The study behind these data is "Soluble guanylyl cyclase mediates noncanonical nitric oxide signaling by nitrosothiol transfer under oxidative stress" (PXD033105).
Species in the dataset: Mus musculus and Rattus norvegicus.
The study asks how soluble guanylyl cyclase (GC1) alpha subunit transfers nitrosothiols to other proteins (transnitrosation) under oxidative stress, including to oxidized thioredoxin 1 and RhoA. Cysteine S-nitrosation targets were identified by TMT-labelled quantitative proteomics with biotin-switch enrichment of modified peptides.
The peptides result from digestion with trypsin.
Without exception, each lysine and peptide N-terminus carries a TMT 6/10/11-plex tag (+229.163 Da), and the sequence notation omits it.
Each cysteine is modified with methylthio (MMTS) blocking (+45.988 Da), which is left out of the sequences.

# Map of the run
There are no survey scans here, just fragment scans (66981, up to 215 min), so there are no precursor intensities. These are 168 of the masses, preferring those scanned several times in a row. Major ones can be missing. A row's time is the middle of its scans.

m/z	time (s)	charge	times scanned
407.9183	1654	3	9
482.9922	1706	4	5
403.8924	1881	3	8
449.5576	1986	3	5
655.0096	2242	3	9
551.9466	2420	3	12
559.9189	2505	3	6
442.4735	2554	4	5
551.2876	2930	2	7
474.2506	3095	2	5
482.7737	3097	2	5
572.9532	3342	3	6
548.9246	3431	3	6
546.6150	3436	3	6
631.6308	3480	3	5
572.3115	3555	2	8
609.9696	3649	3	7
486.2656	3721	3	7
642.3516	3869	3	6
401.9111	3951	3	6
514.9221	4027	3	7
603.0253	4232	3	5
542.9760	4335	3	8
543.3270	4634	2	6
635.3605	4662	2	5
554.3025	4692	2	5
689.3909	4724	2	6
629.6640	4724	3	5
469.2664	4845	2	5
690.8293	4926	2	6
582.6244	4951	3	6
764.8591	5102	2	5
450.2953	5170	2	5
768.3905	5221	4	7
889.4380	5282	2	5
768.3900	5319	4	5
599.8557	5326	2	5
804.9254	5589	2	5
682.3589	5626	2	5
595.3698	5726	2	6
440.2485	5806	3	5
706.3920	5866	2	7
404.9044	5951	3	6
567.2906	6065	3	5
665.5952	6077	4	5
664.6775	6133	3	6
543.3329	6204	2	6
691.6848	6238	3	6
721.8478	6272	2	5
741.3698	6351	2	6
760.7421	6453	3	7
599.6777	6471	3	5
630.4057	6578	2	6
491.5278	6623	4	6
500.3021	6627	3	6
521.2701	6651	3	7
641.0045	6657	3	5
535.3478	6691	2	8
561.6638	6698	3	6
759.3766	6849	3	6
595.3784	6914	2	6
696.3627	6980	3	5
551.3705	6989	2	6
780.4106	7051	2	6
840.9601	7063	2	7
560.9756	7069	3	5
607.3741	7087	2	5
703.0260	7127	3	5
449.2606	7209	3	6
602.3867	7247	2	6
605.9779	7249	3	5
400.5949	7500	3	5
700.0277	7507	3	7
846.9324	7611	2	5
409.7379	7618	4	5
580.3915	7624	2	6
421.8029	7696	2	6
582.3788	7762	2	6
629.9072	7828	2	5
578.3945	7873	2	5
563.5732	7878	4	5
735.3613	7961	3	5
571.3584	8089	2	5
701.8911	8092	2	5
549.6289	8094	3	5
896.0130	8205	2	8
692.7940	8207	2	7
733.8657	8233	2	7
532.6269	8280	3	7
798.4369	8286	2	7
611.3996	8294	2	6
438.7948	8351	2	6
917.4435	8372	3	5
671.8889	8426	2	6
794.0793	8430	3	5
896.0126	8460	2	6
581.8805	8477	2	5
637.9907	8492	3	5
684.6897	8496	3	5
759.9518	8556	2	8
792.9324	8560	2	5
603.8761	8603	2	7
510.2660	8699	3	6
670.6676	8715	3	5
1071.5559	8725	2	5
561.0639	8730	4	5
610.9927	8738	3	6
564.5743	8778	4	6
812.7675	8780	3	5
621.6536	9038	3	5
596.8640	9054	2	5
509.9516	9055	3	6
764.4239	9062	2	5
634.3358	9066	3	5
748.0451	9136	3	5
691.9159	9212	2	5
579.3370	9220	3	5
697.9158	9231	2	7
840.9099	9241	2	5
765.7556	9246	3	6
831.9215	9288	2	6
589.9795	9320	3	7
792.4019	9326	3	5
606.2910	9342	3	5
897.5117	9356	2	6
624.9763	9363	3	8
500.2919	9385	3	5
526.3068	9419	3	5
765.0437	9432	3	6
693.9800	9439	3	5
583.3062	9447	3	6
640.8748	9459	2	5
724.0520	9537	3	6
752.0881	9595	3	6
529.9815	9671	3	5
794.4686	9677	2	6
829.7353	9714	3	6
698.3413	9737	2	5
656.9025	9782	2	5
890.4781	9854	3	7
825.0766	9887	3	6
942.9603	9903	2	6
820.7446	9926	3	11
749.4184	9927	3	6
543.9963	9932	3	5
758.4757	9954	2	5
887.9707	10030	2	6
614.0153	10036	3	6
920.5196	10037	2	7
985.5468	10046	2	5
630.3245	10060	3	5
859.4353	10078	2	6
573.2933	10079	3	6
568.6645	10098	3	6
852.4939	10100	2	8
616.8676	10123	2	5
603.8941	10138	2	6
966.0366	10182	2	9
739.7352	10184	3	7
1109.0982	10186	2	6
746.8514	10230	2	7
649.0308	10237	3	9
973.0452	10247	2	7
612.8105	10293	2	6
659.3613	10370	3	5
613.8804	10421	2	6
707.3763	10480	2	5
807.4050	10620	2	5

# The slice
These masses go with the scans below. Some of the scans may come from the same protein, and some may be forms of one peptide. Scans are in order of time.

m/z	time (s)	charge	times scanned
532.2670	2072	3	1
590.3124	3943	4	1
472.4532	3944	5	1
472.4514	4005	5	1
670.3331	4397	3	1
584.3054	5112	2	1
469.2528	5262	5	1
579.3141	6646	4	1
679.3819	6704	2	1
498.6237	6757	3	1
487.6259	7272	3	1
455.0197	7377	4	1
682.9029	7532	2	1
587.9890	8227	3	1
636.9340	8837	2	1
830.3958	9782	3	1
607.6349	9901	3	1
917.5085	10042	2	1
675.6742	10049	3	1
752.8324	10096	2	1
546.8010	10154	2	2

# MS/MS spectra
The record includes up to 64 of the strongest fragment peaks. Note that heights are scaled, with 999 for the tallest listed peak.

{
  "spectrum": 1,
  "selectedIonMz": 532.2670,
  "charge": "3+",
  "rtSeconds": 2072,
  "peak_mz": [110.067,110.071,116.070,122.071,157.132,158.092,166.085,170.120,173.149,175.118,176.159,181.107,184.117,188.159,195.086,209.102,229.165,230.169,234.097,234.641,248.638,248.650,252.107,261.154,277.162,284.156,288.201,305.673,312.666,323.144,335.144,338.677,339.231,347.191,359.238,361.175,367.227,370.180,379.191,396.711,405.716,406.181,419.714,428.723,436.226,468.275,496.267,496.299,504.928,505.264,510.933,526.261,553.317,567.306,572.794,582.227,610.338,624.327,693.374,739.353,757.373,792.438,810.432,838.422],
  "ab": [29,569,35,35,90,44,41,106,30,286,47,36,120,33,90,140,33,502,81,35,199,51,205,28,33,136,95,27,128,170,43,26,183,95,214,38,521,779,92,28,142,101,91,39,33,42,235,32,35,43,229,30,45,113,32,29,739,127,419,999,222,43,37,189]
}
Fragment assignments: 110.071 [imm. H]; 158.092 [y1-NH3]; 175.118 [y1]; 181.107 [internal HA-CO]; 184.117 [b1 2+]; 195.086 [internal GH]; 209.102 [internal HA]; 230.169 [whole tag]; 248.638 [b2 2+]; 248.650 [y4 2+]; 252.107 [internal GGH]; 277.162 [y5 2+]; 284.156 [b3 2+]; 288.201 [y2]; 305.673 [y6 2+]; 312.666 [b4 2+]; 323.144 [internal GGHA]; 339.231 [a1]; 347.191 [y7-CH4SO 2+]; 359.238 [y3]; 361.175 [b5-H2O 2+]; 367.227 [b1]; 370.180 [b5 2+]; 379.191 [y7 2+]; 419.714 [b6 2+]; 428.723 [y8 2+]; 468.275 [a2]; 496.267 [b2]; 496.299 [y4]; 510.933 [parent-CH4SO 3+]; 526.261 [parent-H2O 3+]; 553.317 [y5]; 567.306 [b3]; 610.338 [y6]; 624.327 [b4]; 693.374 [y7-CH4SO]; 739.353 [b5]; 757.373 [y7]; 792.438 [y8-CH4SO]; 838.422 [b6]
Assignment: HEAGDVM[Oxidation]GGHAIR [99%]

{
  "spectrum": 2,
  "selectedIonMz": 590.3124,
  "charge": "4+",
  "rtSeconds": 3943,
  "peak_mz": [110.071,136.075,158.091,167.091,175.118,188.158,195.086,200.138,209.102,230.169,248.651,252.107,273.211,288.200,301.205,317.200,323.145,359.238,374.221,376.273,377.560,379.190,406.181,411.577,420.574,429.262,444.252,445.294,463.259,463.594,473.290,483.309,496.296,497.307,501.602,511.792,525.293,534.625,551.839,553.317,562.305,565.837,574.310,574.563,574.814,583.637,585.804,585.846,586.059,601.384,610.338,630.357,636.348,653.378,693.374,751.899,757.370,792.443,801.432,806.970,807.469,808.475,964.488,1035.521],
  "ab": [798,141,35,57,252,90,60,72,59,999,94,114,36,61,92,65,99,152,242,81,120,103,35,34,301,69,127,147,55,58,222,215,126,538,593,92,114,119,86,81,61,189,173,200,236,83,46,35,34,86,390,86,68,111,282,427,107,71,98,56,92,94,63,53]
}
Against scan 1, this peptide measures about 763.44 Da heavier. Recurring here: scan 1's y2, y3, y4, y4 2+, y5, y6, y7 and y7 2+. Shifted by that mass, divided by the ion's charge: scan 1's b1 2+ to 565.837 (b6 2+ here), b2 2+ to 630.357 (b7 2+ here), b5 2+ to 751.899 (b10 2+ here), b6 2+ to 801.432 (b11 2+ here).
Fragment assignments: 110.071 [imm. H]; 136.075 [imm. Y]; 158.091 [y1-NH3]; 167.091 [internal GH-CO]; 175.118 [y1]; 195.086 [internal GH]; 209.102 [internal HA]; 230.169 [whole tag]; 248.651 [y4 2+]; 252.107 [internal GGH]; 288.200 [y2]; 317.200 [b1]; 323.145 [internal GGHA]; 359.238 [y3]; 374.221 [b2]; 377.560 [b6 3+]; 379.190 [y7 2+]; 420.574 [b7 3+]; 444.252 [b8 3+]; 445.294 [a3]; 463.259 [b9 3+]; 463.594 [b9 3+ isotope]; 473.290 [b3]; 496.296 [y4]; 497.307 [b5 2+]; 501.602 [b10 3+]; 534.625 [b11 3+]; 553.317 [y5]; 565.837 [b6 2+]; 574.310 [parent-CH4SO 4+]; 574.563 [parent-CH4SO 4+ isotope]; 574.814 [parent-CH4SO 4+ 2nd isotope]; 583.637 [b12 3+]; 585.804 [parent-H2O 4+]; 586.059 [parent-NH3 4+]; 610.338 [y6]; 630.357 [b7 2+]; 636.348 [b4]; 693.374 [y7-CH4SO]; 751.899 [b10 2+]; 757.370 [y7]; 792.443 [y8-CH4SO]; 801.432 [b11 2+]; 964.488 [y10-CH4SO]; 1035.521 [y11-CH4SO]
Assignment: SGVYKHEAGDVM[Oxidation]GGHAIR [99%]

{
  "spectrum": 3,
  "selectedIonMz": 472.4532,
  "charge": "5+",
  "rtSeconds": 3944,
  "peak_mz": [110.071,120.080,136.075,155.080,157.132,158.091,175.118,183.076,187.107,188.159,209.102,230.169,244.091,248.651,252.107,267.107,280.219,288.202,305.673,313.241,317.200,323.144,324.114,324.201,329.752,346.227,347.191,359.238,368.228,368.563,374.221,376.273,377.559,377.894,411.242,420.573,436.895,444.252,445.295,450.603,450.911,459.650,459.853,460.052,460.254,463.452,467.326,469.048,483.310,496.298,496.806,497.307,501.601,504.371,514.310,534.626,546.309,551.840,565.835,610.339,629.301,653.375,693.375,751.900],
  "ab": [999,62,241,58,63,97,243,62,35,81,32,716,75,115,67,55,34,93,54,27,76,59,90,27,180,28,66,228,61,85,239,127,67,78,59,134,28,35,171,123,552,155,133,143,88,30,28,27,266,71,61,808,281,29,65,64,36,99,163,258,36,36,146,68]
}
Same neutral mass as scan 2, in a different charge state and at about the same time. Shared peaks include scan 2's b10 3+, b11 3+, y1, y2, y3, y4, y4 2+ and y6.
Fragment assignments: 110.071 [imm. H]; 136.075 [imm. Y]; 158.091 [y1-NH3]; 175.118 [y1]; 209.102 [internal HA]; 230.169 [whole tag]; 244.091 [internal AGD]; 248.651 [y4 2+]; 252.107 [internal GGH]; 267.107 [internal HE]; 288.202 [y2]; 305.673 [y6 2+]; 317.200 [b1]; 323.144 [internal GGHA]; 346.227 [a2]; 359.238 [y3]; 374.221 [b2]; 377.559 [b6 3+]; 377.894 [b6 3+ isotope]; 420.573 [b7 3+]; 444.252 [b8 3+]; 445.295 [a3]; 459.650 [parent-CH4SO 5+]; 459.853 [parent-CH4SO 5+ isotope]; 460.052 [parent-CH4SO 5+ 2nd isotope]; 460.254 [parent-CH4SO 5+ 3rd isotope]; 469.048 [parent-NH3 5+]; 496.298 [y4]; 497.307 [b5 2+]; 501.601 [b10 3+]; 534.626 [b11 3+]; 565.835 [b6 2+]; 610.339 [y6]; 693.375 [y7-CH4SO]; 751.900 [b10 2+]
Assignment: SGVYKHEAGDVM[Oxidation]GGHAIR [99%]

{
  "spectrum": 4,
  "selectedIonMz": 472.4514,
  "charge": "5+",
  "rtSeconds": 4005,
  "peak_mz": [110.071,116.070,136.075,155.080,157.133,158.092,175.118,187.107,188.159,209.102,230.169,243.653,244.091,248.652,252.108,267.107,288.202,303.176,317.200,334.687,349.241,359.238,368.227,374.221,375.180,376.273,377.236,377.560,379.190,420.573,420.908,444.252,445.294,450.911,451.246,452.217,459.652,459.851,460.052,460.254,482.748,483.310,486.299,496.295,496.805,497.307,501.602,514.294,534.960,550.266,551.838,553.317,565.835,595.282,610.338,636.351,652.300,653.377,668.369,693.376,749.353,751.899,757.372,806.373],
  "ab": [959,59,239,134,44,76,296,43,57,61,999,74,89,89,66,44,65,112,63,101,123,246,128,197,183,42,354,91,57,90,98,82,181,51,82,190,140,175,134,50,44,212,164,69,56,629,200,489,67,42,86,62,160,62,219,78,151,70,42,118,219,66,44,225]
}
Same neutral mass as scan 2, in a different charge state. Shared peaks include that scan's y2, y3, y4, y4 2+, y5, y6, y7 and y7 2+.
Fragment assignments: 110.071 [imm. H]; 136.075 [imm. Y]; 158.092 [y1-NH3]; 175.118 [y1]; 209.102 [internal HA]; 230.169 [whole tag]; 244.091 [internal AGD]; 248.652 [y4 2+]; 252.108 [internal GGH]; 267.107 [internal HE]; 288.202 [y2]; 317.200 [b1]; 359.238 [y3]; 374.221 [b2]; 377.560 [b6 3+]; 379.190 [y7 2+]; 420.573 [b7 3+]; 420.908 [b7 3+ isotope]; 444.252 [b8 3+]; 445.294 [a3]; 459.652 [parent-CH4SO 5+]; 459.851 [parent-CH4SO 5+ isotope]; 460.052 [parent-CH4SO 5+ 2nd isotope]; 460.254 [parent-CH4SO 5+ 3rd isotope]; 496.295 [y4]; 497.307 [b5 2+]; 501.602 [b10 3+]; 550.266 [y11 2+]; 553.317 [y5]; 565.835 [b6 2+]; 610.338 [y6]; 636.351 [b4]; 693.376 [y7-CH4SO]; 751.899 [b10 2+]; 757.372 [y7]
Assignment: SGVYKHEAGDVM[Oxidation]GGHAIR [99%]
Apparently also in the isolation window: FHPGPGYEQR, 3+, precursor 472.91. Ions: 303.176 [y2]; 514.294 [b2]; 595.282 [y4]; 652.300 [y5]; 668.369 [b4]; 749.353 [y6]; 806.373 [y7]

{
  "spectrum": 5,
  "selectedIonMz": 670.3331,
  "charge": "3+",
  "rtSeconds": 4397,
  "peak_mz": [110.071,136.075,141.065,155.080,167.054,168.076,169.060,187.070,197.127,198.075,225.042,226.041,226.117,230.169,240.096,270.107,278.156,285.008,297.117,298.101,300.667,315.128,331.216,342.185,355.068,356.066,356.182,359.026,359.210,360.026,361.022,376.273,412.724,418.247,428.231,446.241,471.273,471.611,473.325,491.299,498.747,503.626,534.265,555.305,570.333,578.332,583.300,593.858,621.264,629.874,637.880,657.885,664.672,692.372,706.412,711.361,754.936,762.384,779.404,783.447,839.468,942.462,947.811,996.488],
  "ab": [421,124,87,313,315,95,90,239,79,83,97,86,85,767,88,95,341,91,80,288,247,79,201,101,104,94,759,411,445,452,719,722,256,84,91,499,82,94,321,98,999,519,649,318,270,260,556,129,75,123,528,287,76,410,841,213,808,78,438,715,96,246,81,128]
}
Fragment assignments: 110.071 [imm. H]; 136.075 [imm. Y]; 187.070 [internal DA]; 230.169 [whole tag]; 331.216 [a1]; 356.182 [b4 2+]; 359.210 [b1]; 376.273 [y1]; 412.724 [b5 2+]; 418.247 [a2]; 428.231 [b2-H2O]; 446.241 [b2]; 491.299 [y2]; 498.747 [b7 2+]; 534.265 [b8 2+]; 555.305 [a3]; 578.332 [y3]; 583.300 [b3]; 692.372 [y4]; 711.361 [b4]; 762.384 [y5-NH3]; 779.404 [y5]; 942.462 [y6]; 996.488 [b7]
Assignment: ESHQIGDAYSNSDK [99%]

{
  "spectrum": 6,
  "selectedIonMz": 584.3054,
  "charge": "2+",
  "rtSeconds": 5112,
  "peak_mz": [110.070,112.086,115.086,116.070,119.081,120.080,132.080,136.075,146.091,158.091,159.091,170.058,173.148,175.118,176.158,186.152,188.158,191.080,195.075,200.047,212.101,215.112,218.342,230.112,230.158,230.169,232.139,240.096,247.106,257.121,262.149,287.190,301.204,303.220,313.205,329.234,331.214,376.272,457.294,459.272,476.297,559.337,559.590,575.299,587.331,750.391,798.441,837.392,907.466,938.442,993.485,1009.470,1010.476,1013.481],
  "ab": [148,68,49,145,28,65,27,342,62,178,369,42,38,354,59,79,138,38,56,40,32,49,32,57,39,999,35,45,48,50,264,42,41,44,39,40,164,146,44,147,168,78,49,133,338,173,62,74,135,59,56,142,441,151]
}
Fragment assignments: 112.086 [imm. R-NH3]; 136.075 [imm. Y]; 158.091 [y1-NH3]; 159.091 [imm. W]; 175.118 [y1]; 215.112 [y2-NH3]; 230.169 [whole tag]; 232.139 [y2]; 303.220 [a1]; 331.214 [b1]; 459.272 [b2]; 559.337 [a3]; 575.299 [parent-H2O 2+]; 587.331 [b3]; 750.391 [b4]; 837.392 [y6]; 993.485 [b6]
Assignment: TQQYWGR [98%]

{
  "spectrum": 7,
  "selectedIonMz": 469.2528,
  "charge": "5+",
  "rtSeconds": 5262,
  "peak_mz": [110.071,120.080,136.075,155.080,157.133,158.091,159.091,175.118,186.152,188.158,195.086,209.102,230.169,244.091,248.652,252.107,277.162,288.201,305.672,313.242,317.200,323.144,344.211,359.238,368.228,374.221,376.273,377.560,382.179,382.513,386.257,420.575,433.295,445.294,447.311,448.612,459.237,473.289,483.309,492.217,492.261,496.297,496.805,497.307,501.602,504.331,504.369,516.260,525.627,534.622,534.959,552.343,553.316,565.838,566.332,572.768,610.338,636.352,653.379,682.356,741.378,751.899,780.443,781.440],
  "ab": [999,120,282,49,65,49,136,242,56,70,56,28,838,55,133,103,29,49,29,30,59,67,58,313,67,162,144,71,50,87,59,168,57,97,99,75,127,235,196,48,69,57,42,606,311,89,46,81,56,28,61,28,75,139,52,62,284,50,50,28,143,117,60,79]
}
Relative to scan 2, the neutral mass is about 15.99 Da lighter. Recurring here: that scan's b11 3+, y1, y2, y3, y4, y4 2+, y5 and y6. Shifted by that mass: that scan's y7 to 741.378.
Fragment assignments: 110.071 [imm. H]; 136.075 [imm. Y]; 158.091 [y1-NH3]; 175.118 [y1]; 195.086 [internal GH]; 209.102 [internal HA]; 230.169 [whole tag]; 244.091 [internal AGD]; 248.652 [y4 2+]; 252.107 [internal GGH]; 277.162 [y5 2+]; 288.201 [y2]; 305.672 [y6 2+]; 317.200 [b1]; 323.144 [internal GGHA]; 359.238 [y3]; 374.221 [b2]; 377.560 [b6 3+]; 420.575 [b7 3+]; 445.294 [a3]; 473.289 [b3]; 496.297 [y4]; 497.307 [b5 2+]; 501.602 [b10 3+]; 534.622 [b11 3+]; 553.316 [y5]; 565.838 [b6 2+]; 610.338 [y6]; 636.352 [b4]; 741.378 [y7]; 751.899 [b10 2+]
Assignment: SGVYKHEAGDVMGGHAIR [99%]

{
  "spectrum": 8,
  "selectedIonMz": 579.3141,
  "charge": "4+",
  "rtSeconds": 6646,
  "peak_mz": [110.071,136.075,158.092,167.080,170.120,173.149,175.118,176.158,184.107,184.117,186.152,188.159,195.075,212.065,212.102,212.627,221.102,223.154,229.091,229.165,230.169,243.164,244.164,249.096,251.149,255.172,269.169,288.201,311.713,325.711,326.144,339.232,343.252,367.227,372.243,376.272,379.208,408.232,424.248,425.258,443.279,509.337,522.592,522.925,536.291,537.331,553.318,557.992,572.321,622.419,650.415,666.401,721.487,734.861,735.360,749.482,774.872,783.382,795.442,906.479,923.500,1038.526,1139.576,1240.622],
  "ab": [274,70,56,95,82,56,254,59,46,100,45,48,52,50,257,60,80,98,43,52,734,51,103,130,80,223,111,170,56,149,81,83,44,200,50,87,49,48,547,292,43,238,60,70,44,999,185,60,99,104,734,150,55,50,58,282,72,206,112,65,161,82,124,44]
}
Fragment assignments: 110.071 [imm. H]; 158.092 [y1-NH3]; 175.118 [y1]; 184.107 [internal PN-CO]; 184.117 [b1 2+]; 212.102 [internal PN]; 212.627 [b2 2+]; 223.154 [internal HI-CO]; 229.091 [internal NN]; 230.169 [whole tag]; 251.149 [internal HI]; 269.169 [b3 2+]; 288.201 [y2]; 325.711 [b4 2+]; 326.144 [internal PNN]; 339.232 [a1]; 367.227 [b1]; 379.208 [internal LQH]; 408.232 [y3-NH3]; 424.248 [b2]; 425.258 [y3]; 509.337 [a3]; 522.592 [y13 3+]; 522.925 [y13 3+ isotope]; 536.291 [y4-NH3]; 537.331 [b3]; 553.318 [y4]; 622.419 [a4]; 650.415 [b4]; 666.401 [y5]; 721.487 [a5]; 734.861 [y12 2+]; 735.360 [y12 2+ isotope]; 749.482 [b5]; 774.872 [y13-NH3 2+]; 783.382 [y13 2+]; 795.442 [y6]; 906.479 [y7-NH3]; 923.500 [y7]; 1038.526 [y8]; 1139.576 [y9]; 1240.622 [y10]
Assignment: HGLLVPNNTTDQELQHIR [99%]

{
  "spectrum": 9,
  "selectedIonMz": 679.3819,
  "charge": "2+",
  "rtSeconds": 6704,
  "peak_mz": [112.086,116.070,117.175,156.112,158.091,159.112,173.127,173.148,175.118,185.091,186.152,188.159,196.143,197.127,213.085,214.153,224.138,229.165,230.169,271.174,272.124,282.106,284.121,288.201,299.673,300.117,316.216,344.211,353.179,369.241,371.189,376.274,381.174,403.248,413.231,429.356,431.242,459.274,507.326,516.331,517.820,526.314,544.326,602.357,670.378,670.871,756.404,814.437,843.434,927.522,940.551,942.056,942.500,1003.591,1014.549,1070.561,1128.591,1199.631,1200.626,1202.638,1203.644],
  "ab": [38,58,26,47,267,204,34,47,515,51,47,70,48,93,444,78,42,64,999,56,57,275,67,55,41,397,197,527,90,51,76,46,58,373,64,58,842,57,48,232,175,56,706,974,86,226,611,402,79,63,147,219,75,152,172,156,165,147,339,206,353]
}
Fragment assignments: 112.086 [imm. R-NH3]; 158.091 [y1-NH3]; 175.118 [y1]; 185.091 [internal PD-CO]; 213.085 [internal PD]; 230.169 [whole tag]; 271.174 [y2-NH3]; 282.106 [internal PDS-H2O]; 288.201 [y2]; 300.117 [internal PDS]; 316.216 [a1]; 344.211 [b1]; 403.248 [a2]; 413.231 [b2-H2O]; 431.242 [b2]; 516.331 [a3]; 526.314 [b3-H2O]; 544.326 [b3]; 602.357 [y5]; 670.378 [parent-H2O 2+]; 670.871 [parent-NH3 2+]; 756.404 [b5]; 814.437 [y7]; 843.434 [b6]; 927.522 [y8]; 942.500 [b7]; 1014.549 [y9]; 1070.561 [b8]
Assignment: NSLPDSVQIR [99%]

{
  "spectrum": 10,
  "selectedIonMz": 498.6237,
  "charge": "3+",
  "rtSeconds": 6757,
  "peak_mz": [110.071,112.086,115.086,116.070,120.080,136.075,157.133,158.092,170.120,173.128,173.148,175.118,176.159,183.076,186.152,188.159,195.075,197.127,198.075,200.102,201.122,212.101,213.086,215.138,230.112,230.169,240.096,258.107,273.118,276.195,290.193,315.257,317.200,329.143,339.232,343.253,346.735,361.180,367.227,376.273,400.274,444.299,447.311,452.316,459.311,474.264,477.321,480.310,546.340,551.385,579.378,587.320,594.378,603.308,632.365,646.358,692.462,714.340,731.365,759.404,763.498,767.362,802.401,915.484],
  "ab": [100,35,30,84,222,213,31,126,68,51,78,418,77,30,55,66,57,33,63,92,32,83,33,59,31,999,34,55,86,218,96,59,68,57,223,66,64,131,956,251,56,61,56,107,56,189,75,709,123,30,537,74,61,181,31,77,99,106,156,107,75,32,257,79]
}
Fragment assignments: 110.071 [imm. H]; 112.086 [imm. R-NH3]; 158.092 [y1-NH3]; 175.118 [y1]; 200.102 [internal AQ]; 230.112 [internal QE-CO]; 230.169 [whole tag]; 240.096 [internal QE-H2O]; 258.107 [internal QE]; 273.118 [y2-NH3]; 290.193 [b3 2+]; 329.143 [internal AQE]; 339.232 [a1]; 346.735 [b4 2+]; 361.180 [y3]; 367.227 [b1]; 452.316 [a2]; 474.264 [y4]; 480.310 [b2]; 551.385 [a3]; 579.378 [b3]; 603.308 [y5]; 692.462 [b4]; 714.340 [y6-NH3]; 731.365 [y6]; 763.498 [b5]; 802.401 [y7]; 915.484 [y8]
Assignment: HLVIAQELADR [99%]

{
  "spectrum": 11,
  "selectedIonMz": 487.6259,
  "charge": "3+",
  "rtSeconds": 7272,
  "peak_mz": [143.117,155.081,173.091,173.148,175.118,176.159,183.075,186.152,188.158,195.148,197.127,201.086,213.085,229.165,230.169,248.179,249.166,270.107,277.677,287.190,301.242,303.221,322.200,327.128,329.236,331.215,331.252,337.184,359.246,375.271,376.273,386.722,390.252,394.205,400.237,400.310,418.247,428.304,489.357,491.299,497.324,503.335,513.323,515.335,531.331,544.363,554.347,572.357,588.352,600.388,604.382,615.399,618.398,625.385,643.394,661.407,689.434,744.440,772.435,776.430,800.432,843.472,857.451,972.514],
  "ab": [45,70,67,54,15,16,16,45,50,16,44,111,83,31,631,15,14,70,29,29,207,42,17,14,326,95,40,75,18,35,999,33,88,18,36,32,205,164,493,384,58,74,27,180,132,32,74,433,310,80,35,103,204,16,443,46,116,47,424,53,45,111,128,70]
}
Fragment assignments: 173.091 [internal AE-CO]; 183.075 [internal AE-H2O]; 201.086 [internal AE]; 230.169 [whole tag]; 301.242 [a1]; 329.236 [b1]; 359.246 [y1-NH3]; 376.273 [y1]; 400.310 [a2]; 428.304 [b2]; 489.357 [y2]; 497.324 [b3-H2O]; 515.335 [b3]; 544.363 [a4]; 554.347 [b4-H2O]; 572.357 [b4]; 600.388 [y3-H2O]; 615.399 [a5]; 618.398 [y3]; 625.385 [b5-H2O]; 643.394 [b5]; 689.434 [y4]; 744.440 [a6]; 772.435 [b6]; 843.472 [b7]; 972.514 [b8]
Assignment: VVSGAEAELK [99%]

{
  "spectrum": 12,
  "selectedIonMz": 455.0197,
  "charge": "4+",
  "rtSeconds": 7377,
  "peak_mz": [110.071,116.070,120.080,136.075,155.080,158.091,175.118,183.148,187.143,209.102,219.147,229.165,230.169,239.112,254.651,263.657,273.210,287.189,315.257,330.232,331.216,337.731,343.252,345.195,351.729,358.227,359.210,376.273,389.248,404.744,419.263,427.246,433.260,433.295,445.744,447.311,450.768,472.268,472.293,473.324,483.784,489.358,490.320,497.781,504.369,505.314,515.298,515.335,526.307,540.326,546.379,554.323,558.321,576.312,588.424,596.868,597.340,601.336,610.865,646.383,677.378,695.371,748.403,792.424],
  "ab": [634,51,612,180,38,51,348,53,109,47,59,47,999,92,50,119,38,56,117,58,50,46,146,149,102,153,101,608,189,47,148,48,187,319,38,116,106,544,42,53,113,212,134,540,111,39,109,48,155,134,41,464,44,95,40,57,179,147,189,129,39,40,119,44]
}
Fragment assignments: 110.071 [imm. H]; 136.075 [imm. Y]; 158.091 [y1-NH3]; 175.118 [y1]; 230.169 [whole tag]; 254.651 [y4-H2O 2+]; 263.657 [y4 2+]; 345.195 [b1]; 351.729 [b2 2+]; 389.248 [y3]; 433.260 [b3 2+]; 497.781 [b4 2+]; 526.307 [y4]; 554.323 [b5 2+]; 597.340 [y5]; 610.865 [b6 2+]; 646.383 [b7 2+]
Assignment: DKYELLAHTIR [99%]

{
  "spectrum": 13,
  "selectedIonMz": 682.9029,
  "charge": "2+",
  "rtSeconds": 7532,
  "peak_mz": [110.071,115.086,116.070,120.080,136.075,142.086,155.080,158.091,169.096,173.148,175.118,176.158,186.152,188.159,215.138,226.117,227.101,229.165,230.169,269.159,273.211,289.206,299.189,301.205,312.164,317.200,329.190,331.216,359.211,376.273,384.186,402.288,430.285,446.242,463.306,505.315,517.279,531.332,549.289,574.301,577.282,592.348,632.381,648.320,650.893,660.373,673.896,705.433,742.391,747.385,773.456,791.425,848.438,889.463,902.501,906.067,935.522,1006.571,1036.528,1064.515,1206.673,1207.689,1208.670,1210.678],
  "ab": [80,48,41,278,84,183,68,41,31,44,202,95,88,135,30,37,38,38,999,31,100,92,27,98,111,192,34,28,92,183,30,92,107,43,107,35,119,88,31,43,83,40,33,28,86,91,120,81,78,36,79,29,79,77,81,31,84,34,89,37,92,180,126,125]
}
Fragment assignments: 230.169 [whole tag]; 289.206 [a1]; 317.200 [b1]; 376.273 [y1]; 402.288 [a2]; 430.285 [b2]; 463.306 [y2]; 531.332 [b3]; 592.348 [y3]; 632.381 [a4]; 660.373 [b4]; 673.896 [parent-H2O 2+]; 705.433 [y4]; 773.456 [b5]; 902.501 [b6]; 935.522 [y6]
Assignment: SLTELESK [99%]

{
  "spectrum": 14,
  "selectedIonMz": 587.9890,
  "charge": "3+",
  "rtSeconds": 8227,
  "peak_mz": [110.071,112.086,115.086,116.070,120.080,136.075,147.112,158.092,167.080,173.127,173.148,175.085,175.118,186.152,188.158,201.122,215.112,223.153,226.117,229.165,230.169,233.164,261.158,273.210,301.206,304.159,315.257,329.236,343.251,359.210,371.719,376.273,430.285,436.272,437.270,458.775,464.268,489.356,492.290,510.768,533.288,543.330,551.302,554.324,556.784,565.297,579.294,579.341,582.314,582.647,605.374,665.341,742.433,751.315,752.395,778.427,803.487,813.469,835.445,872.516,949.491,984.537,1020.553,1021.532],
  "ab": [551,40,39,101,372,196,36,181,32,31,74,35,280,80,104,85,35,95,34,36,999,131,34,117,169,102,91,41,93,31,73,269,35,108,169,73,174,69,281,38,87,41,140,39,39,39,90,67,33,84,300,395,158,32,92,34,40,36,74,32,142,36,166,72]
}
Fragment assignments: 110.071 [imm. H]; 112.086 [imm. R-NH3]; 120.080 [imm. F]; 136.075 [imm. Y]; 158.092 [y1-NH3]; 175.118 [y1]; 215.112 [y2-NH3]; 230.169 [whole tag]; 233.164 [internal IF-CO]; 261.158 [internal IF]; 273.210 [a1]; 301.206 [b1]; 371.719 [y6 2+]; 436.272 [a2]; 464.268 [b2]; 492.290 [y4]; 533.288 [b3-H2O]; 551.302 [b3]; 579.294 [b9 2+]; 582.314 [parent-NH3 3+]; 605.374 [y5]; 665.341 [b4]; 742.433 [y6]; 778.427 [b5]; 813.469 [y7]; 835.445 [b6]; 949.491 [b7]; 984.537 [y9]
Assignment: AYSNLGNAHIFLGR [99%]

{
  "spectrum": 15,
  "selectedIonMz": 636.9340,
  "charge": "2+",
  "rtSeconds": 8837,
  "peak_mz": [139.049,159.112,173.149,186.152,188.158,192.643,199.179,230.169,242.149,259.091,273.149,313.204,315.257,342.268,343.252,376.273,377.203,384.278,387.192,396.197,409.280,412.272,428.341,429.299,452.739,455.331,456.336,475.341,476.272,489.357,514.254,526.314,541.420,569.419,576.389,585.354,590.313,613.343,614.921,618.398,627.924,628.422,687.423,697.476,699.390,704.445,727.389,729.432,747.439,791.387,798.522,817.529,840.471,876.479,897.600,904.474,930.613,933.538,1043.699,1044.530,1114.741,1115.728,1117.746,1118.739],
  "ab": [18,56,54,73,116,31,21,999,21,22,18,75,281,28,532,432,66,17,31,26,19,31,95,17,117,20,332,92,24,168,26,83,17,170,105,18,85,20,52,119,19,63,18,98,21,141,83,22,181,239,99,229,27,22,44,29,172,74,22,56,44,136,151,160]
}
Fragment assignments: 230.169 [whole tag]; 242.149 [internal LQ]; 315.257 [a1]; 343.252 [b1]; 376.273 [y1]; 428.341 [a2]; 456.336 [b2]; 475.341 [y2]; 541.420 [a3]; 569.419 [b3]; 576.389 [y3]; 627.924 [parent-H2O 2+]; 628.422 [parent-NH3 2+]; 687.423 [y4-NH3]; 697.476 [b4]; 704.445 [y4]; 798.522 [b5]; 817.529 [y5]; 897.600 [b6]; 930.613 [y6]
Assignment: LILQTVK [80%]; LLLQTVK [15%]
Mass alone cannot separate the I and L versions.
Apparently also in the isolation window: M[Oxidation]VNSNLASVEELK, 3+, precursor 636.69. Ions: 476.272 [b2]; 489.357 [y2]; 590.313 [b3]; 618.398 [y3]; 747.439 [y4]; 791.387 [b5]; 904.474 [b6]; 933.538 [y6]

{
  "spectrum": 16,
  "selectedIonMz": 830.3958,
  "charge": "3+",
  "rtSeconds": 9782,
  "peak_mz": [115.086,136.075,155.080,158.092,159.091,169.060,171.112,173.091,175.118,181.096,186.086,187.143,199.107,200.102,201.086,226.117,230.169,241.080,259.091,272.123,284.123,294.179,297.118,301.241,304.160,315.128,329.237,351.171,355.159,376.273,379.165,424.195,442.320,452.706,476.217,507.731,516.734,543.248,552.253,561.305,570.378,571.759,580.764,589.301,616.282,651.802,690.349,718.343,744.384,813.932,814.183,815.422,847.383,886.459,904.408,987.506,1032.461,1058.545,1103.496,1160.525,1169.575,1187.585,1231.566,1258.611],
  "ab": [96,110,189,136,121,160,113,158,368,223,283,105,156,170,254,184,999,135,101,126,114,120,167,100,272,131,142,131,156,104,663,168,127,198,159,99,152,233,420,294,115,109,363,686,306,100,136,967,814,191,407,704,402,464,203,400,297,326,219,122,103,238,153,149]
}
Fragment assignments: 155.080 [internal AT-H2O]; 158.092 [y1-NH3]; 171.112 [internal PT-CO]; 173.091 [internal AT]; 175.118 [y1]; 181.096 [internal PT-H2O]; 186.086 [internal GQ]; 199.107 [internal PT]; 200.102 [internal QA]; 201.086 [internal AE]; 230.169 [whole tag]; 241.080 [internal EE-H2O]; 259.091 [internal EE]; 272.123 [internal AAE]; 297.118 [internal EGQ-H2O]; 304.160 [y2]; 315.128 [internal EGQ]; 351.171 [a1]; 379.165 [b1]; 476.217 [b2]; 561.305 [a3]; 589.301 [b3]; 690.349 [a4]; 718.343 [b4]; 744.384 [y6]; 815.422 [y7]; 847.383 [b5]; 886.459 [y8]; 904.408 [b6]; 987.506 [y9]; 1032.461 [b7]; 1058.545 [y10]; 1103.496 [b8]; 1160.525 [b9]; 1169.575 [y11-H2O]; 1187.585 [y11]; 1231.566 [b10]; 1258.611 [y12]
Assignment: CPLEEGQAGAAEATAAPTLEER [99%]

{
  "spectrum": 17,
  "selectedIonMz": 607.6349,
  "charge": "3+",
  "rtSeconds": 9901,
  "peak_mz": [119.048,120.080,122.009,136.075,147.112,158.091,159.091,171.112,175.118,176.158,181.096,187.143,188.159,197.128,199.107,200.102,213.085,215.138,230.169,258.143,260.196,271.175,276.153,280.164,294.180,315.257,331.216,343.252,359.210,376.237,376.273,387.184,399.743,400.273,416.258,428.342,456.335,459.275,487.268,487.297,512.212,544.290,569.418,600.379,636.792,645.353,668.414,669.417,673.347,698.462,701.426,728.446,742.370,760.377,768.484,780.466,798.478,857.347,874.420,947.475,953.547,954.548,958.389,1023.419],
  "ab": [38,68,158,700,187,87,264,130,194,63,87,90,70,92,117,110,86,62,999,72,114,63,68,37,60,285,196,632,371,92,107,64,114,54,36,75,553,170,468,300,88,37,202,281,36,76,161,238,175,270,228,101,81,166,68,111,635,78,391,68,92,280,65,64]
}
Fragment assignments: 158.091 [y1-NH3]; 159.091 [imm. W]; 175.118 [y1]; 230.169 [whole tag]; 271.175 [y2-NH3]; 331.216 [a1]; 359.210 [b1]; 399.743 [y7 2+]; 416.258 [y3]; 459.275 [a2]; 487.268 [b2]; 487.297 [y4]; 600.379 [y5]; 645.353 [a3]; 673.347 [b3]; 701.426 [y6]; 742.370 [b4-H2O]; 760.377 [b4]; 780.466 [y7-H2O]; 798.478 [y7]; 874.420 [b5]; 947.475 [y8]; 1023.419 [b6]
Assignment: EQWSNCPTIAQIR [99%]

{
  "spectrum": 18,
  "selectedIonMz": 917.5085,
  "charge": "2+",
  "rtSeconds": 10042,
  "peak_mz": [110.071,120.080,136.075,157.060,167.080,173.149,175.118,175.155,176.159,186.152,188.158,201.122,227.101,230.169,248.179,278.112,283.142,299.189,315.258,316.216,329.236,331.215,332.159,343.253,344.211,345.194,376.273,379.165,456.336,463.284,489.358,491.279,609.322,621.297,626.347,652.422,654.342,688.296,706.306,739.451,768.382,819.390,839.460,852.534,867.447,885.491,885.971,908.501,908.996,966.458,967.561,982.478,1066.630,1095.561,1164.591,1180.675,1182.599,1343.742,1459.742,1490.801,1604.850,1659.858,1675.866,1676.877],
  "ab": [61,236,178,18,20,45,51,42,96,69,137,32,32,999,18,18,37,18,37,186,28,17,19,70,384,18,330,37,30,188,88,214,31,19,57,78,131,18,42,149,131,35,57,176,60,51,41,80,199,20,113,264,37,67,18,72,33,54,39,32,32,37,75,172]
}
Fragment assignments: 120.080 [imm. F]; 136.075 [imm. Y]; 201.122 [internal IS]; 230.169 [whole tag]; 278.112 [internal YN]; 316.216 [a1]; 344.211 [b1]; 376.273 [y1]; 463.284 [a2]; 489.358 [y2]; 491.279 [b2]; 626.347 [a3]; 652.422 [y3]; 654.342 [b3]; 739.451 [y4]; 768.382 [b4]; 839.460 [a5]; 852.534 [y5]; 867.447 [b5]; 908.501 [parent-H2O 2+]; 908.996 [parent-NH3 2+]; 967.561 [y6]; 982.478 [b6]; 1066.630 [y7]; 1095.561 [b7]; 1164.591 [b8-H2O]; 1180.675 [y8]; 1182.599 [b8]; 1343.742 [y9]; 1490.801 [y10]
Assignment: NFYNVDISYLK [99%]

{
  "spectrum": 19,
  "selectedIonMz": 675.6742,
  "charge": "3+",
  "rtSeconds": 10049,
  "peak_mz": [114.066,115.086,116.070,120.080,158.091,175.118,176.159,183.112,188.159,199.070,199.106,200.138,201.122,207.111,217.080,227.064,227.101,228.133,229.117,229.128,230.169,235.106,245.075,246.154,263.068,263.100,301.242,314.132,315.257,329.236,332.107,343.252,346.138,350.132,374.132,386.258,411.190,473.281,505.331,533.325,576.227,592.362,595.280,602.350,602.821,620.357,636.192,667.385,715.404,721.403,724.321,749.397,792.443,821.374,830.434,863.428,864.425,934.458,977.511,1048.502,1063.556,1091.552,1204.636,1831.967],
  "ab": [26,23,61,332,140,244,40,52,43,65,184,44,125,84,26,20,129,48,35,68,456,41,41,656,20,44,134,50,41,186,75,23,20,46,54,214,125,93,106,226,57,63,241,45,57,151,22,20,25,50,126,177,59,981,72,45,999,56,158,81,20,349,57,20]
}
Fragment assignments: 120.080 [imm. F]; 158.091 [y1-NH3]; 175.118 [y1]; 199.070 [internal SE-H2O]; 199.106 [internal PE-CO]; 200.138 [internal IN-CO]; 201.122 [internal DI-CO]; 207.111 [internal FS-CO]; 217.080 [internal SE]; 227.064 [internal ED-H2O]; 227.101 [internal PE]; 228.133 [internal IN]; 229.117 [internal DI]; 229.128 [y2-NH3]; 230.169 [whole tag]; 235.106 [internal FS]; 245.075 [internal ED]; 246.154 [y2]; 263.100 [internal FD]; 301.242 [a1]; 314.132 [internal PES]; 329.236 [b1]; 332.107 [internal SED]; 350.132 [internal SFD]; 386.258 [b2]; 411.190 [y7 2+]; 505.331 [a3]; 533.325 [b3]; 576.227 [internal PESFD]; 592.362 [a4]; 595.280 [y5]; 602.350 [b4-H2O]; 620.357 [b4]; 721.403 [a5]; 724.321 [y6]; 749.397 [b5]; 821.374 [y7]; 864.425 [b6]; 934.458 [y8]; 977.511 [b7]; 1048.502 [y9]; 1063.556 [a8]; 1091.552 [b8]; 1204.636 [b9]
Assignment: VGFSEDINLPESFDAR [99%]

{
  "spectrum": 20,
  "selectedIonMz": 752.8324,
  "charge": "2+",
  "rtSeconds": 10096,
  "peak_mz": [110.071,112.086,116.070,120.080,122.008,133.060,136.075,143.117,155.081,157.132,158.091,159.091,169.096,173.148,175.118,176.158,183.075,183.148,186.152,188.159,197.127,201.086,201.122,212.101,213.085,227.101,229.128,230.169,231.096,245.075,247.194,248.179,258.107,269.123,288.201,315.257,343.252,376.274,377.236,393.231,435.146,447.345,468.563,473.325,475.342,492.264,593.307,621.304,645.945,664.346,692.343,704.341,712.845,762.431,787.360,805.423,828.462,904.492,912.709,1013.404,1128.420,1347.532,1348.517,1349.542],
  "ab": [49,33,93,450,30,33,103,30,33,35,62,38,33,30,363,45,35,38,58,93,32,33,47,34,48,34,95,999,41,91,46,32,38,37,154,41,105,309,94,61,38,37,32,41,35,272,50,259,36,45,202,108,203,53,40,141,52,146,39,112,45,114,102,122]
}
Fragment assignments: 112.086 [imm. R-NH3]; 120.080 [imm. F]; 158.091 [y1-NH3]; 175.118 [y1]; 230.169 [whole tag]; 377.236 [b1]; 435.146 [y3-NH3]; 492.264 [b2]; 593.307 [a3]; 621.304 [b3]; 664.346 [a4]; 692.343 [b4]; 805.423 [b5]; 904.492 [b6]; 1013.404 [y8]; 1128.420 [y9]
Assignment: FDEAIVCCQR [99%]

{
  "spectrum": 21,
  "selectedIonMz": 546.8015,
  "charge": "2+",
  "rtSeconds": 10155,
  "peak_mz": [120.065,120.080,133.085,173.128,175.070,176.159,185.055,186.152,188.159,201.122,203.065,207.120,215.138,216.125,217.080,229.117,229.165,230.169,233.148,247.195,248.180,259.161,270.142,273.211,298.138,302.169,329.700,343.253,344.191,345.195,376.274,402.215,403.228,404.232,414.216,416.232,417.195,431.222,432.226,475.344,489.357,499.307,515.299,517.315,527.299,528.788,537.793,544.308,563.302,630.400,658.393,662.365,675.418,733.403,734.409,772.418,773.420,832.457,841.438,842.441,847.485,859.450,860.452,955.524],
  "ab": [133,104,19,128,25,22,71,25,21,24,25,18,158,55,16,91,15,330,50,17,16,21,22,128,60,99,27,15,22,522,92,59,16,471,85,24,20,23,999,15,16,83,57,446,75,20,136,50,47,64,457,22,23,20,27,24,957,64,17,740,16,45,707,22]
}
Fragment assignments: 120.065 [y1]; 173.128 [internal SL-CO]; 175.070 [internal DS-CO]; 185.055 [internal DS-H2O]; 201.122 [internal SL]; 203.065 [internal DS]; 215.138 [y2-H2O]; 229.117 [internal ID]; 230.169 [whole tag]; 233.148 [y2]; 302.169 [y3-H2O]; 345.195 [b1]; 404.232 [a2]; 414.216 [b2-H2O]; 417.195 [y4-H2O]; 432.226 [b2]; 517.315 [a3]; 527.299 [b3-H2O]; 537.793 [parent-H2O 2+]; 630.400 [a4]; 658.393 [b4]; 773.420 [b5]; 832.457 [a6]; 842.441 [b6-H2O]; 860.452 [b6]; 955.524 [b7-H2O]
Assignment: DSLIDSLT [99%]

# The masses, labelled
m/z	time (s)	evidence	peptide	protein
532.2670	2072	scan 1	HEAGDVM[Oxidation]GGHAIR	Ctsb
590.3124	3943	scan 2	SGVYKHEAGDVM[Oxidation]GGHAIR	Ctsb
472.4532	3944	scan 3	SGVYKHEAGDVM[Oxidation]GGHAIR	Ctsb
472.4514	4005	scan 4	SGVYKHEAGDVM[Oxidation]GGHAIR	Ctsb
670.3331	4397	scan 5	ESHQIGDAYSNSDK	Fibin
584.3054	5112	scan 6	TQQYWGR	Ctsb
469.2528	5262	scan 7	SGVYKHEAGDVMGGHAIR	Ctsb
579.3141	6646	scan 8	HGLLVPNNTTDQELQHIR	Eif6
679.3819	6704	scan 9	NSLPDSVQIR	Eif6
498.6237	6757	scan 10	HLVIAQELADR	Gpsm1
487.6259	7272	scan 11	VVSGAEAELK	Obsl1
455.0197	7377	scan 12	DKYELLAHTIR	Fibin
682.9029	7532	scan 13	SLTELESK	Fibin
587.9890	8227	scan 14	AYSNLGNAHIFLGR	Gpsm1
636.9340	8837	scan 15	LILQTVK (I or L uncertain)	Obsl1
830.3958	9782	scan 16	CPLEEGQAGAAEATAAPTLEER	Gpsm1
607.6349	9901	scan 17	EQWSNCPTIAQIR	Ctsb
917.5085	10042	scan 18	NFYNVDISYLK	Ctsb
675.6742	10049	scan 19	VGFSEDINLPESFDAR	Ctsb
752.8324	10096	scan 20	FDEAIVCCQR	Gpsm1 (or a close relative)
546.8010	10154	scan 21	DSLIDSLT	Eif6

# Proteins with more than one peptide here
- Scans 1, 2, 3, 4, 6, 7, 17, 18 and 19: 6 peptides of Cathepsin B (Ctsb, P00787, Rattus norvegicus). These scans cover residues 46-56, 72-100, 264-281 and 332-338 of its 339 residues.
- Scans 5, 12 and 13: 3 peptides of Fin bud initiation factor homolog (Fibin, Q5U2T4, Rattus norvegicus). These scans cover residues 122-143 and 185-195 of its 217 residues.
- Scans 8, 9 and 21: 3 peptides of Eukaryotic translation initiation factor 6 (Eif6, Q3KRD8, Rattus norvegicus). These scans cover residues 68-95 and 238-245 of its 245 residues.
- Scans 10, 14, 16 and 20: 4 peptides of G-protein-signaling modulator 1 (Gpsm1, Q9R080, Rattus norvegicus). These scans cover residues 122-131, 248-261, 312-322 and 513-534 of its 673 residues. 1 of the peptides could also come from a close relative.
- Scans 11 and 15: 2 peptides of Obscurin-like protein 1 (Obsl1, D3ZZ80, Rattus norvegicus). These scans cover residues 23-32 and 681-687 of its 1805 residues.